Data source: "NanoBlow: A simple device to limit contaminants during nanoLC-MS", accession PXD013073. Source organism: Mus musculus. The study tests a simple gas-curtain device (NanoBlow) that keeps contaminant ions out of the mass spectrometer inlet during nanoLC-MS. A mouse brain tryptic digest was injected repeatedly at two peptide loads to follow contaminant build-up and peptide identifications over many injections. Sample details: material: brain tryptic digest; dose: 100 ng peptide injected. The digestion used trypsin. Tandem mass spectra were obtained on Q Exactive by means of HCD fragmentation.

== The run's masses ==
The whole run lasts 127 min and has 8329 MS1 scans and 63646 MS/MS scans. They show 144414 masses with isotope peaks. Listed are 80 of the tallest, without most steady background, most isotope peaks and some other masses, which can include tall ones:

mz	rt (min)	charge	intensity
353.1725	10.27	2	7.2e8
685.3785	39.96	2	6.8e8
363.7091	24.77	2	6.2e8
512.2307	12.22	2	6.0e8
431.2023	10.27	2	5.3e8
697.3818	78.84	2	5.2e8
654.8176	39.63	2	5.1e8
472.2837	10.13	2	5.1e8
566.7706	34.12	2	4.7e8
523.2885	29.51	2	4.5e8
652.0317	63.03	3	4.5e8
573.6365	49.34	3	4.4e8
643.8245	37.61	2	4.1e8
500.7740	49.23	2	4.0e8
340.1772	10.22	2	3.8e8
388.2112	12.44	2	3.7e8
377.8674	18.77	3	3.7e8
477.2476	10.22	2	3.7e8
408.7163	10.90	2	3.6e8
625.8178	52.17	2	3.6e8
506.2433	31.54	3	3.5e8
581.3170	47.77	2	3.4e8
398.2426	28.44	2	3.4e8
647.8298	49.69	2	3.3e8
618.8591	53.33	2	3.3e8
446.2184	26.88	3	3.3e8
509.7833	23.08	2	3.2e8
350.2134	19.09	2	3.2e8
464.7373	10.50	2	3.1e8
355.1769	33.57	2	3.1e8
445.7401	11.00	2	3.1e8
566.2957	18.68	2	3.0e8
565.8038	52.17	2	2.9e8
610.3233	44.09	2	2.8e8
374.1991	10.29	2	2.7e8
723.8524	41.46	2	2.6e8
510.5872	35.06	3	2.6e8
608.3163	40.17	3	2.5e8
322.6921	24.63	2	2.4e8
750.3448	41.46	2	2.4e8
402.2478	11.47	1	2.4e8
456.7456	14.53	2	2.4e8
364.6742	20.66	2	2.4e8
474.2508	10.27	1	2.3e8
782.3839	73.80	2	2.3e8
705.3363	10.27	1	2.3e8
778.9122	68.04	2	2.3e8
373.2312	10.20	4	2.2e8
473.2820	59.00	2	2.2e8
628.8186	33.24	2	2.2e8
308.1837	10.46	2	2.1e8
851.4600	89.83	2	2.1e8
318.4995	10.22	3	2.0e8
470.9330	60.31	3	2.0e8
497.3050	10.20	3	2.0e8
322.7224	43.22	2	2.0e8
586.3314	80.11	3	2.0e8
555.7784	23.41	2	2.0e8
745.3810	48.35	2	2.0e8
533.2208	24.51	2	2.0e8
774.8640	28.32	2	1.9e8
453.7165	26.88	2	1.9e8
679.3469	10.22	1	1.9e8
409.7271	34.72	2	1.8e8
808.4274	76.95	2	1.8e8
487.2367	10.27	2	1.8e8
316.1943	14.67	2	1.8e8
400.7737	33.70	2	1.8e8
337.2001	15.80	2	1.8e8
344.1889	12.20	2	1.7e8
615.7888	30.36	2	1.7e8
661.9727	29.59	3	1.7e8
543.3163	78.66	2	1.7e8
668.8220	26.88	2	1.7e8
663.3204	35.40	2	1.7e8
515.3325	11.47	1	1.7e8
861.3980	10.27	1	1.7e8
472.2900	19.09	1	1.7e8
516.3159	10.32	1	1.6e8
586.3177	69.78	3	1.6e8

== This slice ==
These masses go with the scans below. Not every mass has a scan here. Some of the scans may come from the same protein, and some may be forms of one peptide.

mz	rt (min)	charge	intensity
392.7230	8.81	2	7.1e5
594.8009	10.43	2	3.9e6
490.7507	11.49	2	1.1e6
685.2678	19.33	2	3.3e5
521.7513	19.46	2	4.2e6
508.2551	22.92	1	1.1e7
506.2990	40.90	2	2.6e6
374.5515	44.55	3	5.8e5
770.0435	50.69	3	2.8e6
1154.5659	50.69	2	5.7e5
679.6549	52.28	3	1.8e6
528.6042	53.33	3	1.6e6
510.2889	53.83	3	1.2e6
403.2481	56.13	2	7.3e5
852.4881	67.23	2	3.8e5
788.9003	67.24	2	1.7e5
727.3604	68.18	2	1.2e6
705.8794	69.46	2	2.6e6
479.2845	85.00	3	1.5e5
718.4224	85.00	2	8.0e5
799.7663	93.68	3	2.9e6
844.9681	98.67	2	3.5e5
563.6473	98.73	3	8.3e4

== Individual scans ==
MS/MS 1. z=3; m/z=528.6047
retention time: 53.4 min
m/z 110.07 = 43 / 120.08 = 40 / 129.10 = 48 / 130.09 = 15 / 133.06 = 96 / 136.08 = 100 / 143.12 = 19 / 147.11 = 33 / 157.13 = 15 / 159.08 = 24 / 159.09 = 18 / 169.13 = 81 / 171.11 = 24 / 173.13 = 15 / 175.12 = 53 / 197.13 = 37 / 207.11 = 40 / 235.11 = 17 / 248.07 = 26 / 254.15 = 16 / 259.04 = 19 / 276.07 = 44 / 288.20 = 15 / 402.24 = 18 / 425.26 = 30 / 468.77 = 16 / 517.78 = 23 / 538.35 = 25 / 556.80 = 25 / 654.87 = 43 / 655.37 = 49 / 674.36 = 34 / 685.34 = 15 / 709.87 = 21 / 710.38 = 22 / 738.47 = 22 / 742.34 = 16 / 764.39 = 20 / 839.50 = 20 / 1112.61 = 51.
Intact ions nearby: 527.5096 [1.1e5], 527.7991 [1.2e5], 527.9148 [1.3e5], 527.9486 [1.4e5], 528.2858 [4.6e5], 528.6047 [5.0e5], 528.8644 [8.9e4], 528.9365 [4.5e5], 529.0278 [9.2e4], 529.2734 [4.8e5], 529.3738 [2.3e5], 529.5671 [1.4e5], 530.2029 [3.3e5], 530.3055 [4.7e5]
Matched peaks: y1+ +R 175.12, y3+ +IH 425.26, y4+ +I 538.35, y6+ +SL 738.47, y7+ +T 839.50, y10+ +GSE 1112.61, y10++ 556.80, y12++ +PV 654.87, b2+ +DC[Carbamidomethyl] 276.07, a2+ 248.07, PVG internal 254.15, Imm-H 110.07, y12++ isotope 655.37
Rank 1: DC[Carbamidomethyl]PVGSETSLIIHR
Assignment confidence: secure
From: Membrane-associated guanylate kinase, WW and PDZ domain-containing protein 2 (Magi2, Q9WVQ1)

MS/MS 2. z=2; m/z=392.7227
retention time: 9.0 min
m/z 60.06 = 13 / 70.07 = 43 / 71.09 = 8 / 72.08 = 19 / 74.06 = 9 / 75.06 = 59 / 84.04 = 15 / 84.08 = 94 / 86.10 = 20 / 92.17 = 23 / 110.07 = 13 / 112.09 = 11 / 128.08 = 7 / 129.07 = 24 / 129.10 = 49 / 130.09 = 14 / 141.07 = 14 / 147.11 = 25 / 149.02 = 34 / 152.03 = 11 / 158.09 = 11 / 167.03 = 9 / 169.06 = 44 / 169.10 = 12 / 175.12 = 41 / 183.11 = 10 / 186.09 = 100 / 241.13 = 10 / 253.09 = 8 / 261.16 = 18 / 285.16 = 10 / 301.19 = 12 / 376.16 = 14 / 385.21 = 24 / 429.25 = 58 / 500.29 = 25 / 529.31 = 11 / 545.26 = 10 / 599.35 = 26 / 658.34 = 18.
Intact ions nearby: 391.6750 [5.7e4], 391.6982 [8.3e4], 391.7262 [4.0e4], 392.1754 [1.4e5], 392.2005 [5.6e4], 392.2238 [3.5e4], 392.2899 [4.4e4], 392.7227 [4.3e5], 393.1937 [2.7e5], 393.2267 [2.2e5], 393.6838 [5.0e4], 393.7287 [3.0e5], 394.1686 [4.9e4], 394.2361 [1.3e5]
Matched peaks: y1+ +K 147.11, y2+ +N 261.16, y4+ +PA 429.25, y5+ +A 500.29, y6+ +V 599.35, b2+ +GQ 186.09, b3+ +V 285.16, y1-H2O+ 129.10, y1-NH3+ 130.09, b2-NH3+ 169.06, a2+ 158.09, AP internal 169.10, Imm-P 70.07, Imm-V 72.08, Imm-Q-NH3 84.04, Imm-K-NH3 84.08
Rank 1: GQVAPANK
Assignment confidence: secure
From: Synaptopodin (Synpo, Q8CC35)

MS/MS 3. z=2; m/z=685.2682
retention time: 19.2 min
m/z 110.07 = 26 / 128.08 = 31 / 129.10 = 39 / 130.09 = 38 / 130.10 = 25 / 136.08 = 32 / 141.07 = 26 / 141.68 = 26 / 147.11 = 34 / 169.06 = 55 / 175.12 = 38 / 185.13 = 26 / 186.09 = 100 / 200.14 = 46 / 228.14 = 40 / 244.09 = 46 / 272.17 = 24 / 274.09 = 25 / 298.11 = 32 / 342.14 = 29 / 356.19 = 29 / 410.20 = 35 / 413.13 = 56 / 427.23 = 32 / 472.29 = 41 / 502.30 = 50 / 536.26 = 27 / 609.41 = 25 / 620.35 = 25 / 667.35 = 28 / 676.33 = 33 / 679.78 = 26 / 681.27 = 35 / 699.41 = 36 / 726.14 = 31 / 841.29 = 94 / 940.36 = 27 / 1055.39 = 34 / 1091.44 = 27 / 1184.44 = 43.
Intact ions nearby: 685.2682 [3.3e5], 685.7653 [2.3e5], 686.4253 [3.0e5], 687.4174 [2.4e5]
Matched peaks: y1+ +K 147.11, y5+ 681.27, y6+ +C[Carbamidomethyl] 841.29, y7+ +V 940.36, y8+ +D 1055.39, y9+ +E 1184.44, b2+ +AN 186.09, y1-H2O+ 129.10, y1-NH3+ 130.09, b2-NH3+ 169.06, b3-NH3+ 298.11, b4-NH3+ 413.13
Rank 1: ANEDVC[Carbamidomethyl]QDC[Carbamidomethyl]MK
Assignment confidence: secure
From: Prosaposin (Psap, Q61207)

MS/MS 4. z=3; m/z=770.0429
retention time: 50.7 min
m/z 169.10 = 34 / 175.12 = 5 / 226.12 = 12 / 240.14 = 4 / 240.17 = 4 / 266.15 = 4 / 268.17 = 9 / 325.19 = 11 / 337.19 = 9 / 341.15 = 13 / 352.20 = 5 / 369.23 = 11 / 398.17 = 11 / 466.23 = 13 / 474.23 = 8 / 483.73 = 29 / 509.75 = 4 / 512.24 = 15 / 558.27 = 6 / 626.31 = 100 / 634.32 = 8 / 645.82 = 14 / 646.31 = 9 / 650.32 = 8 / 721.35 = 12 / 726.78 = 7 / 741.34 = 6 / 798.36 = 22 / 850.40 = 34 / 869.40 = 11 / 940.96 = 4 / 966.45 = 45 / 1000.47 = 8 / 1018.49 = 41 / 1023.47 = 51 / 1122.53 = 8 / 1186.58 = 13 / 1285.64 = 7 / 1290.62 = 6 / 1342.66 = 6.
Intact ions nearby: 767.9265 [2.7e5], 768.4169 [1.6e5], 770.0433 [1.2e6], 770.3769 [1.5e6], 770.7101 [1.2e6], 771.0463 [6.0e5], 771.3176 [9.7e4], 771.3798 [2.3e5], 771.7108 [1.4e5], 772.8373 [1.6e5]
Matched peaks: y1+ +R 175.12, y3+ +PP 369.23, y5+ +PC[Carbamidomethyl] 626.31, y6+ +D 741.34, y7+ +G 798.36, y8+ +A 869.40, y9+ +P 966.45, y9++ 483.73, y10+ +G 1023.47, y10++ 512.24, y11+ +V 1122.53, y13+ +PA 1290.62, y13++ 645.82, b2+ +AP 169.10, b7+ 650.32, b8+ +A 721.35, b9+ +E 850.40, b11+ +PA 1018.49, b13+ +PA 1186.58, b14+ +V 1285.64, b15+ +G 1342.66, y3-NH3+ 352.20, b11-H2O+ 1000.47, GPA internal 226.12, PAA internal 240.14, PPA internal 266.15, PAV internal 268.17, PAVG internal 325.19, PPAA internal 337.19, PAGD internal 341.15, PPAAE internal 466.23
Rank 1: APESPPAAEPAPAVGPAGDPC[Carbamidomethyl]PPR
Assignment confidence: secure
From: Polymerase (RNA) II (DNA directed) polypeptide M (Polr2m, A0A3B2WBC6)

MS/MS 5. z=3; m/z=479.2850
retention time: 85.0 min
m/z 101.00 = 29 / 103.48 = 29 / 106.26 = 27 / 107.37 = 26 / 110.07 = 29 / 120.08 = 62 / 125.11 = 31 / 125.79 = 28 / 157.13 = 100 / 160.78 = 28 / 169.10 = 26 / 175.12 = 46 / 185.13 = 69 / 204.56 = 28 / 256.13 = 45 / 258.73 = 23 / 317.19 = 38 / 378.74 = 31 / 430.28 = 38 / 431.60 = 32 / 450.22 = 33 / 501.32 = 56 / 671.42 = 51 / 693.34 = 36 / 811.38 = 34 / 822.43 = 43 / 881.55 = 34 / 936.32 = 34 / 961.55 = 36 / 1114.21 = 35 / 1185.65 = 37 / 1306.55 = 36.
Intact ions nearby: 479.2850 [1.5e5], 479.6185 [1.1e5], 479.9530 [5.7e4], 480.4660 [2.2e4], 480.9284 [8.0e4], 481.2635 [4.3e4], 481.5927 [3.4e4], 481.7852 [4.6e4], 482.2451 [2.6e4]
Matched peaks: y1+ +R 175.12, y3+ +AA 317.19, y4+ +L 430.28, y5+ +A 501.32, y7+ +GL 671.42, y9+ +PL 881.55, b2+ +AL 185.13, b9+ 822.43, a2+ 157.13, PAS internal 256.13
Rank 1: ALDPASPLGLALAAR
Assignment confidence: secure
From: SH3 and multiple ankyrin repeat domains protein 1 (Shank1, D3YZU1)

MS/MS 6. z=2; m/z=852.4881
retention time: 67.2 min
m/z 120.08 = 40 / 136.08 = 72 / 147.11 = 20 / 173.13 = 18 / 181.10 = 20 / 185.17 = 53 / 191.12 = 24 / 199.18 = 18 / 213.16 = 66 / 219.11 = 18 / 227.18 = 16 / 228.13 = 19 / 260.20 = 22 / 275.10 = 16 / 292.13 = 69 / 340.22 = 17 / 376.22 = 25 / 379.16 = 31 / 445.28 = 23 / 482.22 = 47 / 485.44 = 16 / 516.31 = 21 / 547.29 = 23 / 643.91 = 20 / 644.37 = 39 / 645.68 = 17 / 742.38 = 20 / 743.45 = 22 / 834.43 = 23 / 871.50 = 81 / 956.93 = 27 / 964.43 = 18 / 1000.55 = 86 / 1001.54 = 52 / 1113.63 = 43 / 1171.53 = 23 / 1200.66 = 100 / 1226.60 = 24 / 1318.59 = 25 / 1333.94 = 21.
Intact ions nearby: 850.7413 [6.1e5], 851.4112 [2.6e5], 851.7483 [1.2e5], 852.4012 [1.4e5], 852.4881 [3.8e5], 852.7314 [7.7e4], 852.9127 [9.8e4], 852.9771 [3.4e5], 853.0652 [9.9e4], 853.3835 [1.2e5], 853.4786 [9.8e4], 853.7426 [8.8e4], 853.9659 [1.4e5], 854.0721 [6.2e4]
Matched peaks: y1+ +K 147.11, y2+ +L 260.20, y4+ +GQ 445.28, y5+ +A 516.31, y6+ +Q 644.37, y7+ +V 743.45, y9+ +GA 871.50, y10+ +E 1000.55, y11+ +L 1113.63, y12+ +S 1200.66, b2+ +VI 213.16, b3+ +Y 376.22, a2+ 185.17, VQ internal 228.13, YQ internal 292.13, YQS internal 379.16, Imm-Y 136.08
Rank 1: VIYQSLEGAVQAGQLK
Assignment confidence: probable
From: Plectin (Plec, Q9QXS1)

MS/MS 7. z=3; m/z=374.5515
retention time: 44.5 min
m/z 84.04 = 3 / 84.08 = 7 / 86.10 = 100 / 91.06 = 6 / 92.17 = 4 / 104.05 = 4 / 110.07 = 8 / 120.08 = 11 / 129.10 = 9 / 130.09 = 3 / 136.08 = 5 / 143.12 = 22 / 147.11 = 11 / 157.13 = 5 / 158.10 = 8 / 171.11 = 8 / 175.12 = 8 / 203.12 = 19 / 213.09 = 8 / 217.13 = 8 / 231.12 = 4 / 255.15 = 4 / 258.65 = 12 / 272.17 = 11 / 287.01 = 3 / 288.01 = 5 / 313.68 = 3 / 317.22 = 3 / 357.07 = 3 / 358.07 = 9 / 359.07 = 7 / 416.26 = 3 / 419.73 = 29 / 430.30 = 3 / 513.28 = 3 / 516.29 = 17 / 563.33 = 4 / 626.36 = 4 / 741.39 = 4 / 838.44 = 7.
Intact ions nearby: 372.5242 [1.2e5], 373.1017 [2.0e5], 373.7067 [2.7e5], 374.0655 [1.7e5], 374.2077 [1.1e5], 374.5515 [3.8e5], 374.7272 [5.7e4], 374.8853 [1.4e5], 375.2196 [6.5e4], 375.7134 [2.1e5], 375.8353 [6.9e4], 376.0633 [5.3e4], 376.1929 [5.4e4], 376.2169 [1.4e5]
Matched peaks: y1+ +K 147.11, y4+ +HQT 513.28, y5+ +L 626.36, y5++ 313.68, y6+ +D 741.39, y7+ +P 838.44, y7++ 419.73, b2+ +IG 171.11, y1-H2O+ 129.10, y1-NH3+ 130.09, a2+ 143.12, PD internal 213.09, Imm-Q-NH3 84.04, Imm-K-NH3 84.08, Imm-L/I 86.10, Imm-H 110.07
Rank 1: IGIPDLHQTK
Assignment confidence: secure
From: SH3 and multiple ankyrin repeat domains protein 1 (Shank1, D3YZU1)

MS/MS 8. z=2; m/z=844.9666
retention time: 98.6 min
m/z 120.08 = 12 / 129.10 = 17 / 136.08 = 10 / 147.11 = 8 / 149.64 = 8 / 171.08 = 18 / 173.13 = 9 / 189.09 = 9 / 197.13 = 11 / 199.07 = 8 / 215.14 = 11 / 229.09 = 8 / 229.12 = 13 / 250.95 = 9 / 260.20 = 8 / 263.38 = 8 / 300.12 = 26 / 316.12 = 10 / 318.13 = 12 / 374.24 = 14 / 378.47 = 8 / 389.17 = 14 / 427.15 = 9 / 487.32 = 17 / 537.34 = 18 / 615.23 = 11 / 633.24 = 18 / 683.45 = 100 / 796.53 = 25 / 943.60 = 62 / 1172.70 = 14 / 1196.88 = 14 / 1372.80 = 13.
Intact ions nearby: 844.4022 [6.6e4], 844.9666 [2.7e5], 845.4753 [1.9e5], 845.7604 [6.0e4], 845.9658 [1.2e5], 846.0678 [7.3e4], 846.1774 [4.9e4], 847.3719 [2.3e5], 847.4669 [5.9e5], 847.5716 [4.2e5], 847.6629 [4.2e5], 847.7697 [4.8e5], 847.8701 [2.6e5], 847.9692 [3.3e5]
Matched peaks: y1+ +K 147.11, y2+ +I 260.20, y3+ +N 374.24, y4+ +L 487.32, y6+ +PV 683.45, y7+ +I 796.53, y8+ +F 943.60, b2+ +TS 189.09, b3+ +E 318.13, b4+ +A 389.17, b6+ +ED 633.24, y1-H2O+ 129.10, b2-H2O+ 171.08, b3-H2O+ 300.12, b6-H2O+ 615.23, PV internal 197.13, DI internal 229.12, PVLNI internal 537.34, Imm-F 120.08
Rank 1: TSEAEDIFIPVLNIK
Assignment confidence: secure
From: Exopolyphosphatase PRUNE1 (Prune1, Q8BIW1)

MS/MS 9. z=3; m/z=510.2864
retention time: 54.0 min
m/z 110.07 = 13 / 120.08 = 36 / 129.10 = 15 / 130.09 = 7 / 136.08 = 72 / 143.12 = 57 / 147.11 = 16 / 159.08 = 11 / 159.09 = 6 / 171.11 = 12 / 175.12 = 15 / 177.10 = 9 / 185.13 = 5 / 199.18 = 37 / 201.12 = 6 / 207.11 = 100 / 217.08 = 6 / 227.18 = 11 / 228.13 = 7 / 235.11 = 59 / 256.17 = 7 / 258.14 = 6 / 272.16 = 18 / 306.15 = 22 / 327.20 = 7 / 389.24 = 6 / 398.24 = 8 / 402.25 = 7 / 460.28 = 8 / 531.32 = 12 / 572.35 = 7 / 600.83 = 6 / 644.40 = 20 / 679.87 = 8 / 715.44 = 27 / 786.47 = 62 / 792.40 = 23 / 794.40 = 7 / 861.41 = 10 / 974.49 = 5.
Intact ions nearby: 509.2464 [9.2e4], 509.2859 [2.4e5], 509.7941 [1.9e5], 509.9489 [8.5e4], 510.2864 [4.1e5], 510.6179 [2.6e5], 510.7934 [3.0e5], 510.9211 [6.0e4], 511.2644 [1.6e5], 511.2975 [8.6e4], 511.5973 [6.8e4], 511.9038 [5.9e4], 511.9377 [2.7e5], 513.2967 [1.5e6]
Matched peaks: y1+ +K 147.11, y8+ 861.41, y9+ +L 974.49, y11++ +LL 600.83, y13++ +SA 679.87, b2+ +GI 171.11, b3+ +S 258.14, y1-H2O+ 129.10, y1-NH3+ 130.09, a2+ 143.12
Rank 1: GISALLLNQGN[Deamidated]GDKK
Assignment confidence: uncertain
Not ruled out: GISALLLN[Deamidated]QGNGDKK [outside chance]; GISALLLNQ[Deamidated]GNGDKK [outside chance]
The peaks do not settle the modification site.
From: Sodium/calcium exchanger 2 (Slc8a2, Q8K596)

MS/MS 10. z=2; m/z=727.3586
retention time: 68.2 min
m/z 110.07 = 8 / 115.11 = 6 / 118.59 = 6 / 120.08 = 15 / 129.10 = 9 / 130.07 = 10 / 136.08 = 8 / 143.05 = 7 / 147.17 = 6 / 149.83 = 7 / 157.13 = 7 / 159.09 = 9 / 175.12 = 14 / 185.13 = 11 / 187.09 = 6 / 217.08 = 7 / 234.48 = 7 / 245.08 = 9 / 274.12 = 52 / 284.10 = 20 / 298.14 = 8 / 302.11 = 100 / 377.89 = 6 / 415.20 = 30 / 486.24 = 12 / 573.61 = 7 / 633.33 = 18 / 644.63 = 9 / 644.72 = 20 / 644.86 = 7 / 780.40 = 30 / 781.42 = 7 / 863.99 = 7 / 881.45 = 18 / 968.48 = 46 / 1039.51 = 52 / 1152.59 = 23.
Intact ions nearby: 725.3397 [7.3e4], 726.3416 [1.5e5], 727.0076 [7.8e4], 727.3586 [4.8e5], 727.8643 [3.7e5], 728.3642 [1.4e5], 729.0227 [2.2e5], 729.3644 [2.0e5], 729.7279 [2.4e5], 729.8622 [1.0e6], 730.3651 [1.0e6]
Matched peaks: y1+ +R 175.12, y5+ 633.33, y6+ +F 780.40, y7+ +T 881.45, y8+ +S 968.48, y9+ +A 1039.51, y10+ +L 1152.59, b2+ +DW 302.11, b3+ +L 415.20, b4+ +A 486.24, b2-H2O+ 284.10, a2+ 274.12, LA-CO internal 157.13, LA internal 185.13, Imm-F 120.08, Imm-W 159.09
Rank 1: DWLASTFTQQTR
Assignment confidence: secure
From: Dual specificity calcium/calmodulin-dependent 3',5'-cyclic nucleotide phosphodiesterase 1B (Pde1b, Q01065)

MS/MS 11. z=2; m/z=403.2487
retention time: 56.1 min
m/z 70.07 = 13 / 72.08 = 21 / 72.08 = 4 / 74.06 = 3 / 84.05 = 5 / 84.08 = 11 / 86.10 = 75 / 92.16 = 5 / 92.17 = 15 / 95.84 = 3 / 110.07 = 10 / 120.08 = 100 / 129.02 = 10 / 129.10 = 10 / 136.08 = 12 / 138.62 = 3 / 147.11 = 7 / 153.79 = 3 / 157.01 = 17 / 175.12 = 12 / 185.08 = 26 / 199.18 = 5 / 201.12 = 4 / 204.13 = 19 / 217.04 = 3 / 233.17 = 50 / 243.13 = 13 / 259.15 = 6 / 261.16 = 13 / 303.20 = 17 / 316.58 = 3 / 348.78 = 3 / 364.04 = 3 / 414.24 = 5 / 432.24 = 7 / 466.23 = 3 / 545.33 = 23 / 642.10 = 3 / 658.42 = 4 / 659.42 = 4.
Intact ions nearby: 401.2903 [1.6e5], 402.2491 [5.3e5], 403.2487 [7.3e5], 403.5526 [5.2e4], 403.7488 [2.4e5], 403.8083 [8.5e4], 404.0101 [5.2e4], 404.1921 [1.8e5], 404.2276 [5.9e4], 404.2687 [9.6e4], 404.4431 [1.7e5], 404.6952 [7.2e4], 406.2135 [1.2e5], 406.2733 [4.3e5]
Matched peaks: y1+ +K 147.11, y2+ +G 204.13, y3+ +V 303.20, y4+ +E 432.24, y5+ +L 545.33, y6+ +L 658.42, b2+ +FL 261.16, y1-H2O+ 129.10, y4-H2O+ 414.24, a2+ 233.17, LE internal 243.13, Imm-V 72.08, Imm-E-H2O 84.05, Imm-K-NH3 84.08, Imm-L/I 86.10, Imm-F 120.08
Rank 1: FLLEVGK
Assignment confidence: secure
From: Synaptic vesicle glycoprotein 2C (Sv2c, Q69ZS6)

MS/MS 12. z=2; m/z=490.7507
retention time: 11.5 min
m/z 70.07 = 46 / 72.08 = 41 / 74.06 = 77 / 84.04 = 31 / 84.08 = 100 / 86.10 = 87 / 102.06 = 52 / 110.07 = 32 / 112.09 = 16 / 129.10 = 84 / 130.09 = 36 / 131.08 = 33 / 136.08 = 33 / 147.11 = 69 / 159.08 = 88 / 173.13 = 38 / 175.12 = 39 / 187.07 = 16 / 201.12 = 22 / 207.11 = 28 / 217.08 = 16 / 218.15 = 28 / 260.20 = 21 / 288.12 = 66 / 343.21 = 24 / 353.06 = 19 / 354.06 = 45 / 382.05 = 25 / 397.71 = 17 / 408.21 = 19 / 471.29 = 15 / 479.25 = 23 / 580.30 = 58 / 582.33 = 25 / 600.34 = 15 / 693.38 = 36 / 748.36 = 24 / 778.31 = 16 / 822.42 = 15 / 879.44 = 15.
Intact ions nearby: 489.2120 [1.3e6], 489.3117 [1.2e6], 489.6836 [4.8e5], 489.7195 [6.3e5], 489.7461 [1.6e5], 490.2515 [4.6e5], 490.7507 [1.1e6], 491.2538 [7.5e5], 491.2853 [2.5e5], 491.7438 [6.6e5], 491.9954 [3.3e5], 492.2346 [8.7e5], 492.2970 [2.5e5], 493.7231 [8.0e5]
Matched peaks: y1+ +K 147.11, y4+ +SSS 408.21, y5+ +A 479.25, y6+ +T 580.30, y7+ +I 693.38, y8+ +E 822.42, y9+ +G 879.44, b2+ +TG 159.08, b3+ +E 288.12, y1-H2O+ 129.10, y1-NH3+ 130.09, a1+ 74.06, a2+ 131.08, GE internal 187.07, Imm-E-H2O 84.04, Imm-K-NH3 84.08, Imm-L/I 86.10, Imm-E 102.06
Rank 1: TGEITASSSK
Assignment confidence: secure
From: Nuclear protein localization protein 4 homolog (Nploc4, P60670)

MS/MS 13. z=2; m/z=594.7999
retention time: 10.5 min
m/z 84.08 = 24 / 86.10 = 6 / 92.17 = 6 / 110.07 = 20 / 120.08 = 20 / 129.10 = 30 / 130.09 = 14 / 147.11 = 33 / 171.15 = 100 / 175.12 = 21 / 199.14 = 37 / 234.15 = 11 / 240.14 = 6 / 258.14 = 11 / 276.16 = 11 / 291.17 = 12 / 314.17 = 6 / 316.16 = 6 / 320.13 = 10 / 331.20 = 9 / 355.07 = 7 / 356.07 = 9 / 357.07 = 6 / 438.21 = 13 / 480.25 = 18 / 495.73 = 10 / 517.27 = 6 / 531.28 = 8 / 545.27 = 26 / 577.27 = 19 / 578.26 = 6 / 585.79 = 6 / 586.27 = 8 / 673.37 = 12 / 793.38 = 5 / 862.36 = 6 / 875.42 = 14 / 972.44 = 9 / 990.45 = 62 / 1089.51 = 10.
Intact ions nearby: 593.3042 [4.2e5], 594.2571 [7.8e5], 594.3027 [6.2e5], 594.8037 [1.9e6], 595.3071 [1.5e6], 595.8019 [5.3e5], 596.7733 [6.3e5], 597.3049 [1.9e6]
Matched peaks: y1+ +K 147.11, y2+ +S 234.15, y3+ +G 291.17, y5+ +PE 517.27, y6+ +R 673.37, y8+ +SD 875.42, y8++ 438.21, y9+ +D 990.45, y9++ 495.73, y10+ +V 1089.51, y10++ 545.27, b2+ +VV 199.14, b3+ +D 314.17, y1-H2O+ 129.10, y1-NH3+ 130.09, y9-H2O+ 972.44, a2+ 171.15, p-H2O++ 585.79, p-NH3++ 586.27, Imm-K-NH3 84.08
Rank 1: VVDSDRPEGSK
Assignment confidence: secure
From: Cadherin-13 (Cdh13, Q9WTR5)

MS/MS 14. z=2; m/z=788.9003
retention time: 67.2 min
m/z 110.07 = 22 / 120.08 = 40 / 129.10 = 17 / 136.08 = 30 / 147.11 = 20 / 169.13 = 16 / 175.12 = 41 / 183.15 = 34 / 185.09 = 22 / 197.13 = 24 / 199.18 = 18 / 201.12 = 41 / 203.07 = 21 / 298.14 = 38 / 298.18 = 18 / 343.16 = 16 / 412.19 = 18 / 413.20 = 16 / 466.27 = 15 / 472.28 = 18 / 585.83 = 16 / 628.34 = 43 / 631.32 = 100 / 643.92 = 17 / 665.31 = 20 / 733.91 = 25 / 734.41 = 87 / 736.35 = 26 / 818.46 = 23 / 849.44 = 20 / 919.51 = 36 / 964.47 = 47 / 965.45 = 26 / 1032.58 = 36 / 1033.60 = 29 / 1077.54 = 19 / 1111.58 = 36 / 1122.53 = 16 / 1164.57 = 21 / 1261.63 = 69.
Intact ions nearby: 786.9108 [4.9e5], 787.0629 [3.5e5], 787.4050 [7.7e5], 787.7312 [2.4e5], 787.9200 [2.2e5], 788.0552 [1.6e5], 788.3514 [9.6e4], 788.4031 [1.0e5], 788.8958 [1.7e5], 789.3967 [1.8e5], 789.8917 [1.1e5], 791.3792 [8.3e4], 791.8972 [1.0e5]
Matched peaks: y1+ +K 147.11, y7+ 665.31, y8+ +A 736.35, y9+ +L 849.44, y10+ +D 964.47, y11+ +L 1077.54, y12+ +S 1164.57, y13+ +P 1261.63, y13++ 631.32, b2+ +DS 203.07, b4+ +LP 413.20, y1-H2O+ 129.10, b3-H2O+ 298.14, SLP internal 298.18
Rank 1: DSLPSLDLASATSGDK
Assignment confidence: secure
From: WD repeat-containing protein 44 (Wdr44, Q6NVE8)

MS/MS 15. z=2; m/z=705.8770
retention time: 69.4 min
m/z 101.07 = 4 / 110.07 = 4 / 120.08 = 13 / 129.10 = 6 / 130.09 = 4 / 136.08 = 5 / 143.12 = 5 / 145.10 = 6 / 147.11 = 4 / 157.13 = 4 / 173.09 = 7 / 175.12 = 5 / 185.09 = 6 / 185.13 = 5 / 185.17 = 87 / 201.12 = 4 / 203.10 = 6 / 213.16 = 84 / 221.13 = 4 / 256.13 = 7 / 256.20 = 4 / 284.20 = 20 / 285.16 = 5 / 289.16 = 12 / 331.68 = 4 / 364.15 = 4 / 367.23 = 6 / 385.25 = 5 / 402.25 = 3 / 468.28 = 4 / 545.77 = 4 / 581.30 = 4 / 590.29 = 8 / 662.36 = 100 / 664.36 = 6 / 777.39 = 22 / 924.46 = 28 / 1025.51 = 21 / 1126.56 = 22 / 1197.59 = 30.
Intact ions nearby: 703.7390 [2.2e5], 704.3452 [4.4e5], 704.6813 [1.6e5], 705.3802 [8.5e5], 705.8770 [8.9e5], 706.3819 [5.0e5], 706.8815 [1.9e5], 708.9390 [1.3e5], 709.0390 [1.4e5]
Matched peaks: y1+ +R 175.12, y3+ +GG 289.16, y4+ +L 402.25, y6+ +PY 662.36, y6++ 331.68, y7+ +D 777.39, y8+ +F 924.46, y9+ +T 1025.51, y10+ +T 1126.56, y11+ +A 1197.59, b2+ +VL 213.16, b3+ +A 284.20, b4+ +T 385.25, y11-H2O++ 590.29, b4-H2O+ 367.23, b5-H2O+ 468.28, a2+ 185.17, a3+ 256.20, AT-CO internal 145.10, LA-CO internal 157.13, AT internal 173.09, TT-H2O internal 185.09, LA internal 185.13, TT internal 203.10, TFD internal 364.15, Imm-F 120.08, Imm-Y 136.08
Rank 1: VLATTFDPYLGGR via the M+1 peak
Assignment confidence: probable
From: Heat shock 70 kDa protein 4L (Hspa4l, P48722)

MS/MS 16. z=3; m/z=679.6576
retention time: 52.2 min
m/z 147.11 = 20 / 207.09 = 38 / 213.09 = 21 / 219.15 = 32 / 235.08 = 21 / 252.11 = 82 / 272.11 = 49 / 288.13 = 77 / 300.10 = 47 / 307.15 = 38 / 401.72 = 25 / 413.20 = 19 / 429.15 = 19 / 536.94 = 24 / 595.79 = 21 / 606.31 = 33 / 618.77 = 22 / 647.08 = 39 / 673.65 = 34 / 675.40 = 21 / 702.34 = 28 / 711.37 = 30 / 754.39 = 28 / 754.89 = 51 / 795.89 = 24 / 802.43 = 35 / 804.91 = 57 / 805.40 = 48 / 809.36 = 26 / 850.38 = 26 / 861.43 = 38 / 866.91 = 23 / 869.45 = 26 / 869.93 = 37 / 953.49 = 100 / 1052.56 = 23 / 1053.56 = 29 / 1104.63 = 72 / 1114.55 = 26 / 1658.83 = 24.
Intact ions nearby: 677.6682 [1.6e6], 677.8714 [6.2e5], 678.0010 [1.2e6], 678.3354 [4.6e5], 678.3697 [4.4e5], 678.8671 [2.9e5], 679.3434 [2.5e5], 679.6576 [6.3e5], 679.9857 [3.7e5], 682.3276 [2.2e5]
Matched peaks: y1+ +K 147.11, y2+ +C[Carbamidomethyl] 307.15, y4+ +WL 606.31, y6+ +PV 802.43, y6++ 401.72, y12++ 754.39, y13++ +T 804.91, b3+ +C[Pyro-carbamidomethyl]GV 300.10, b4+ +E 429.15, b14++ 809.36, a3+ 272.11, p-H2O+++ 673.65
Rank 1: C[Pyro-carbamidomethyl]GVETSNNRPHPVWLC[Carbamidomethyl]K
Assignment confidence: favoured
From: Rabphilin-3A (Rph3a, P47708), if the peptide is right

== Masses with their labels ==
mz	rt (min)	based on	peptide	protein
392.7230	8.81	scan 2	GQVAPANK	Synpo
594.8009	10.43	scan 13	VVDSDRPEGSK	Cdh13
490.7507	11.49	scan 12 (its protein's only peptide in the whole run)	TGEITASSSK	Nploc4 (rests on one peptide)
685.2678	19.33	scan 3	ANEDVC[Carbamidomethyl]QDC[Carbamidomethyl]MK	Psap
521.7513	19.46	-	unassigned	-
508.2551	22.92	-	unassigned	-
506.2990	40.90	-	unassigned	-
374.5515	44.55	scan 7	IGIPDLHQTK	Shank1
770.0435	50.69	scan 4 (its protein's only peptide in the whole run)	APESPPAAEPAPAVGPAGDPC[Carbamidomethyl]PPR	Polr2m (rests on one peptide)
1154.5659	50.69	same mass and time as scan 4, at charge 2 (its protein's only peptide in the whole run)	APESPPAAEPAPAVGPAGDPC[Carbamidomethyl]PPR	Polr2m (rests on one peptide)
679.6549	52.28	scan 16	C[Pyro-carbamidomethyl]GVETSNNRPHPVWLC[Carbamidomethyl]K (uncertain)	Rph3a, if the peptide is right
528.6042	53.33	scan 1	DC[Carbamidomethyl]PVGSETSLIIHR	Magi2
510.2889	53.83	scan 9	GISALLLNQGN[Deamidated]GDKK (site uncertain)	Slc8a2
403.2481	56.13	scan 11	FLLEVGK	Sv2c
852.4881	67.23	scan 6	VIYQSLEGAVQAGQLK	Plec
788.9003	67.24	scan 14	DSLPSLDLASATSGDK	Wdr44
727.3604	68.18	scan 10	DWLASTFTQQTR	Pde1b
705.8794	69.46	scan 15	VLATTFDPYLGGR via the M+1 peak	Hspa4l
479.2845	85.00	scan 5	ALDPASPLGLALAAR	Shank1
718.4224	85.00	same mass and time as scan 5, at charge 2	ALDPASPLGLALAAR	Shank1
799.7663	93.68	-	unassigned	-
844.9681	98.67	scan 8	TSEAEDIFIPVLNIK	Prune1
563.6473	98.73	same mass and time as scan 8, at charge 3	TSEAEDIFIPVLNIK	Prune1

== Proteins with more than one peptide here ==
- Scans 5 and 7: 2 peptides of SH3 and multiple ankyrin repeat domains protein 1 (Shank1, D3YZU1). These scans cover residues 77-86 and 1350-1364 of its 2167 residues.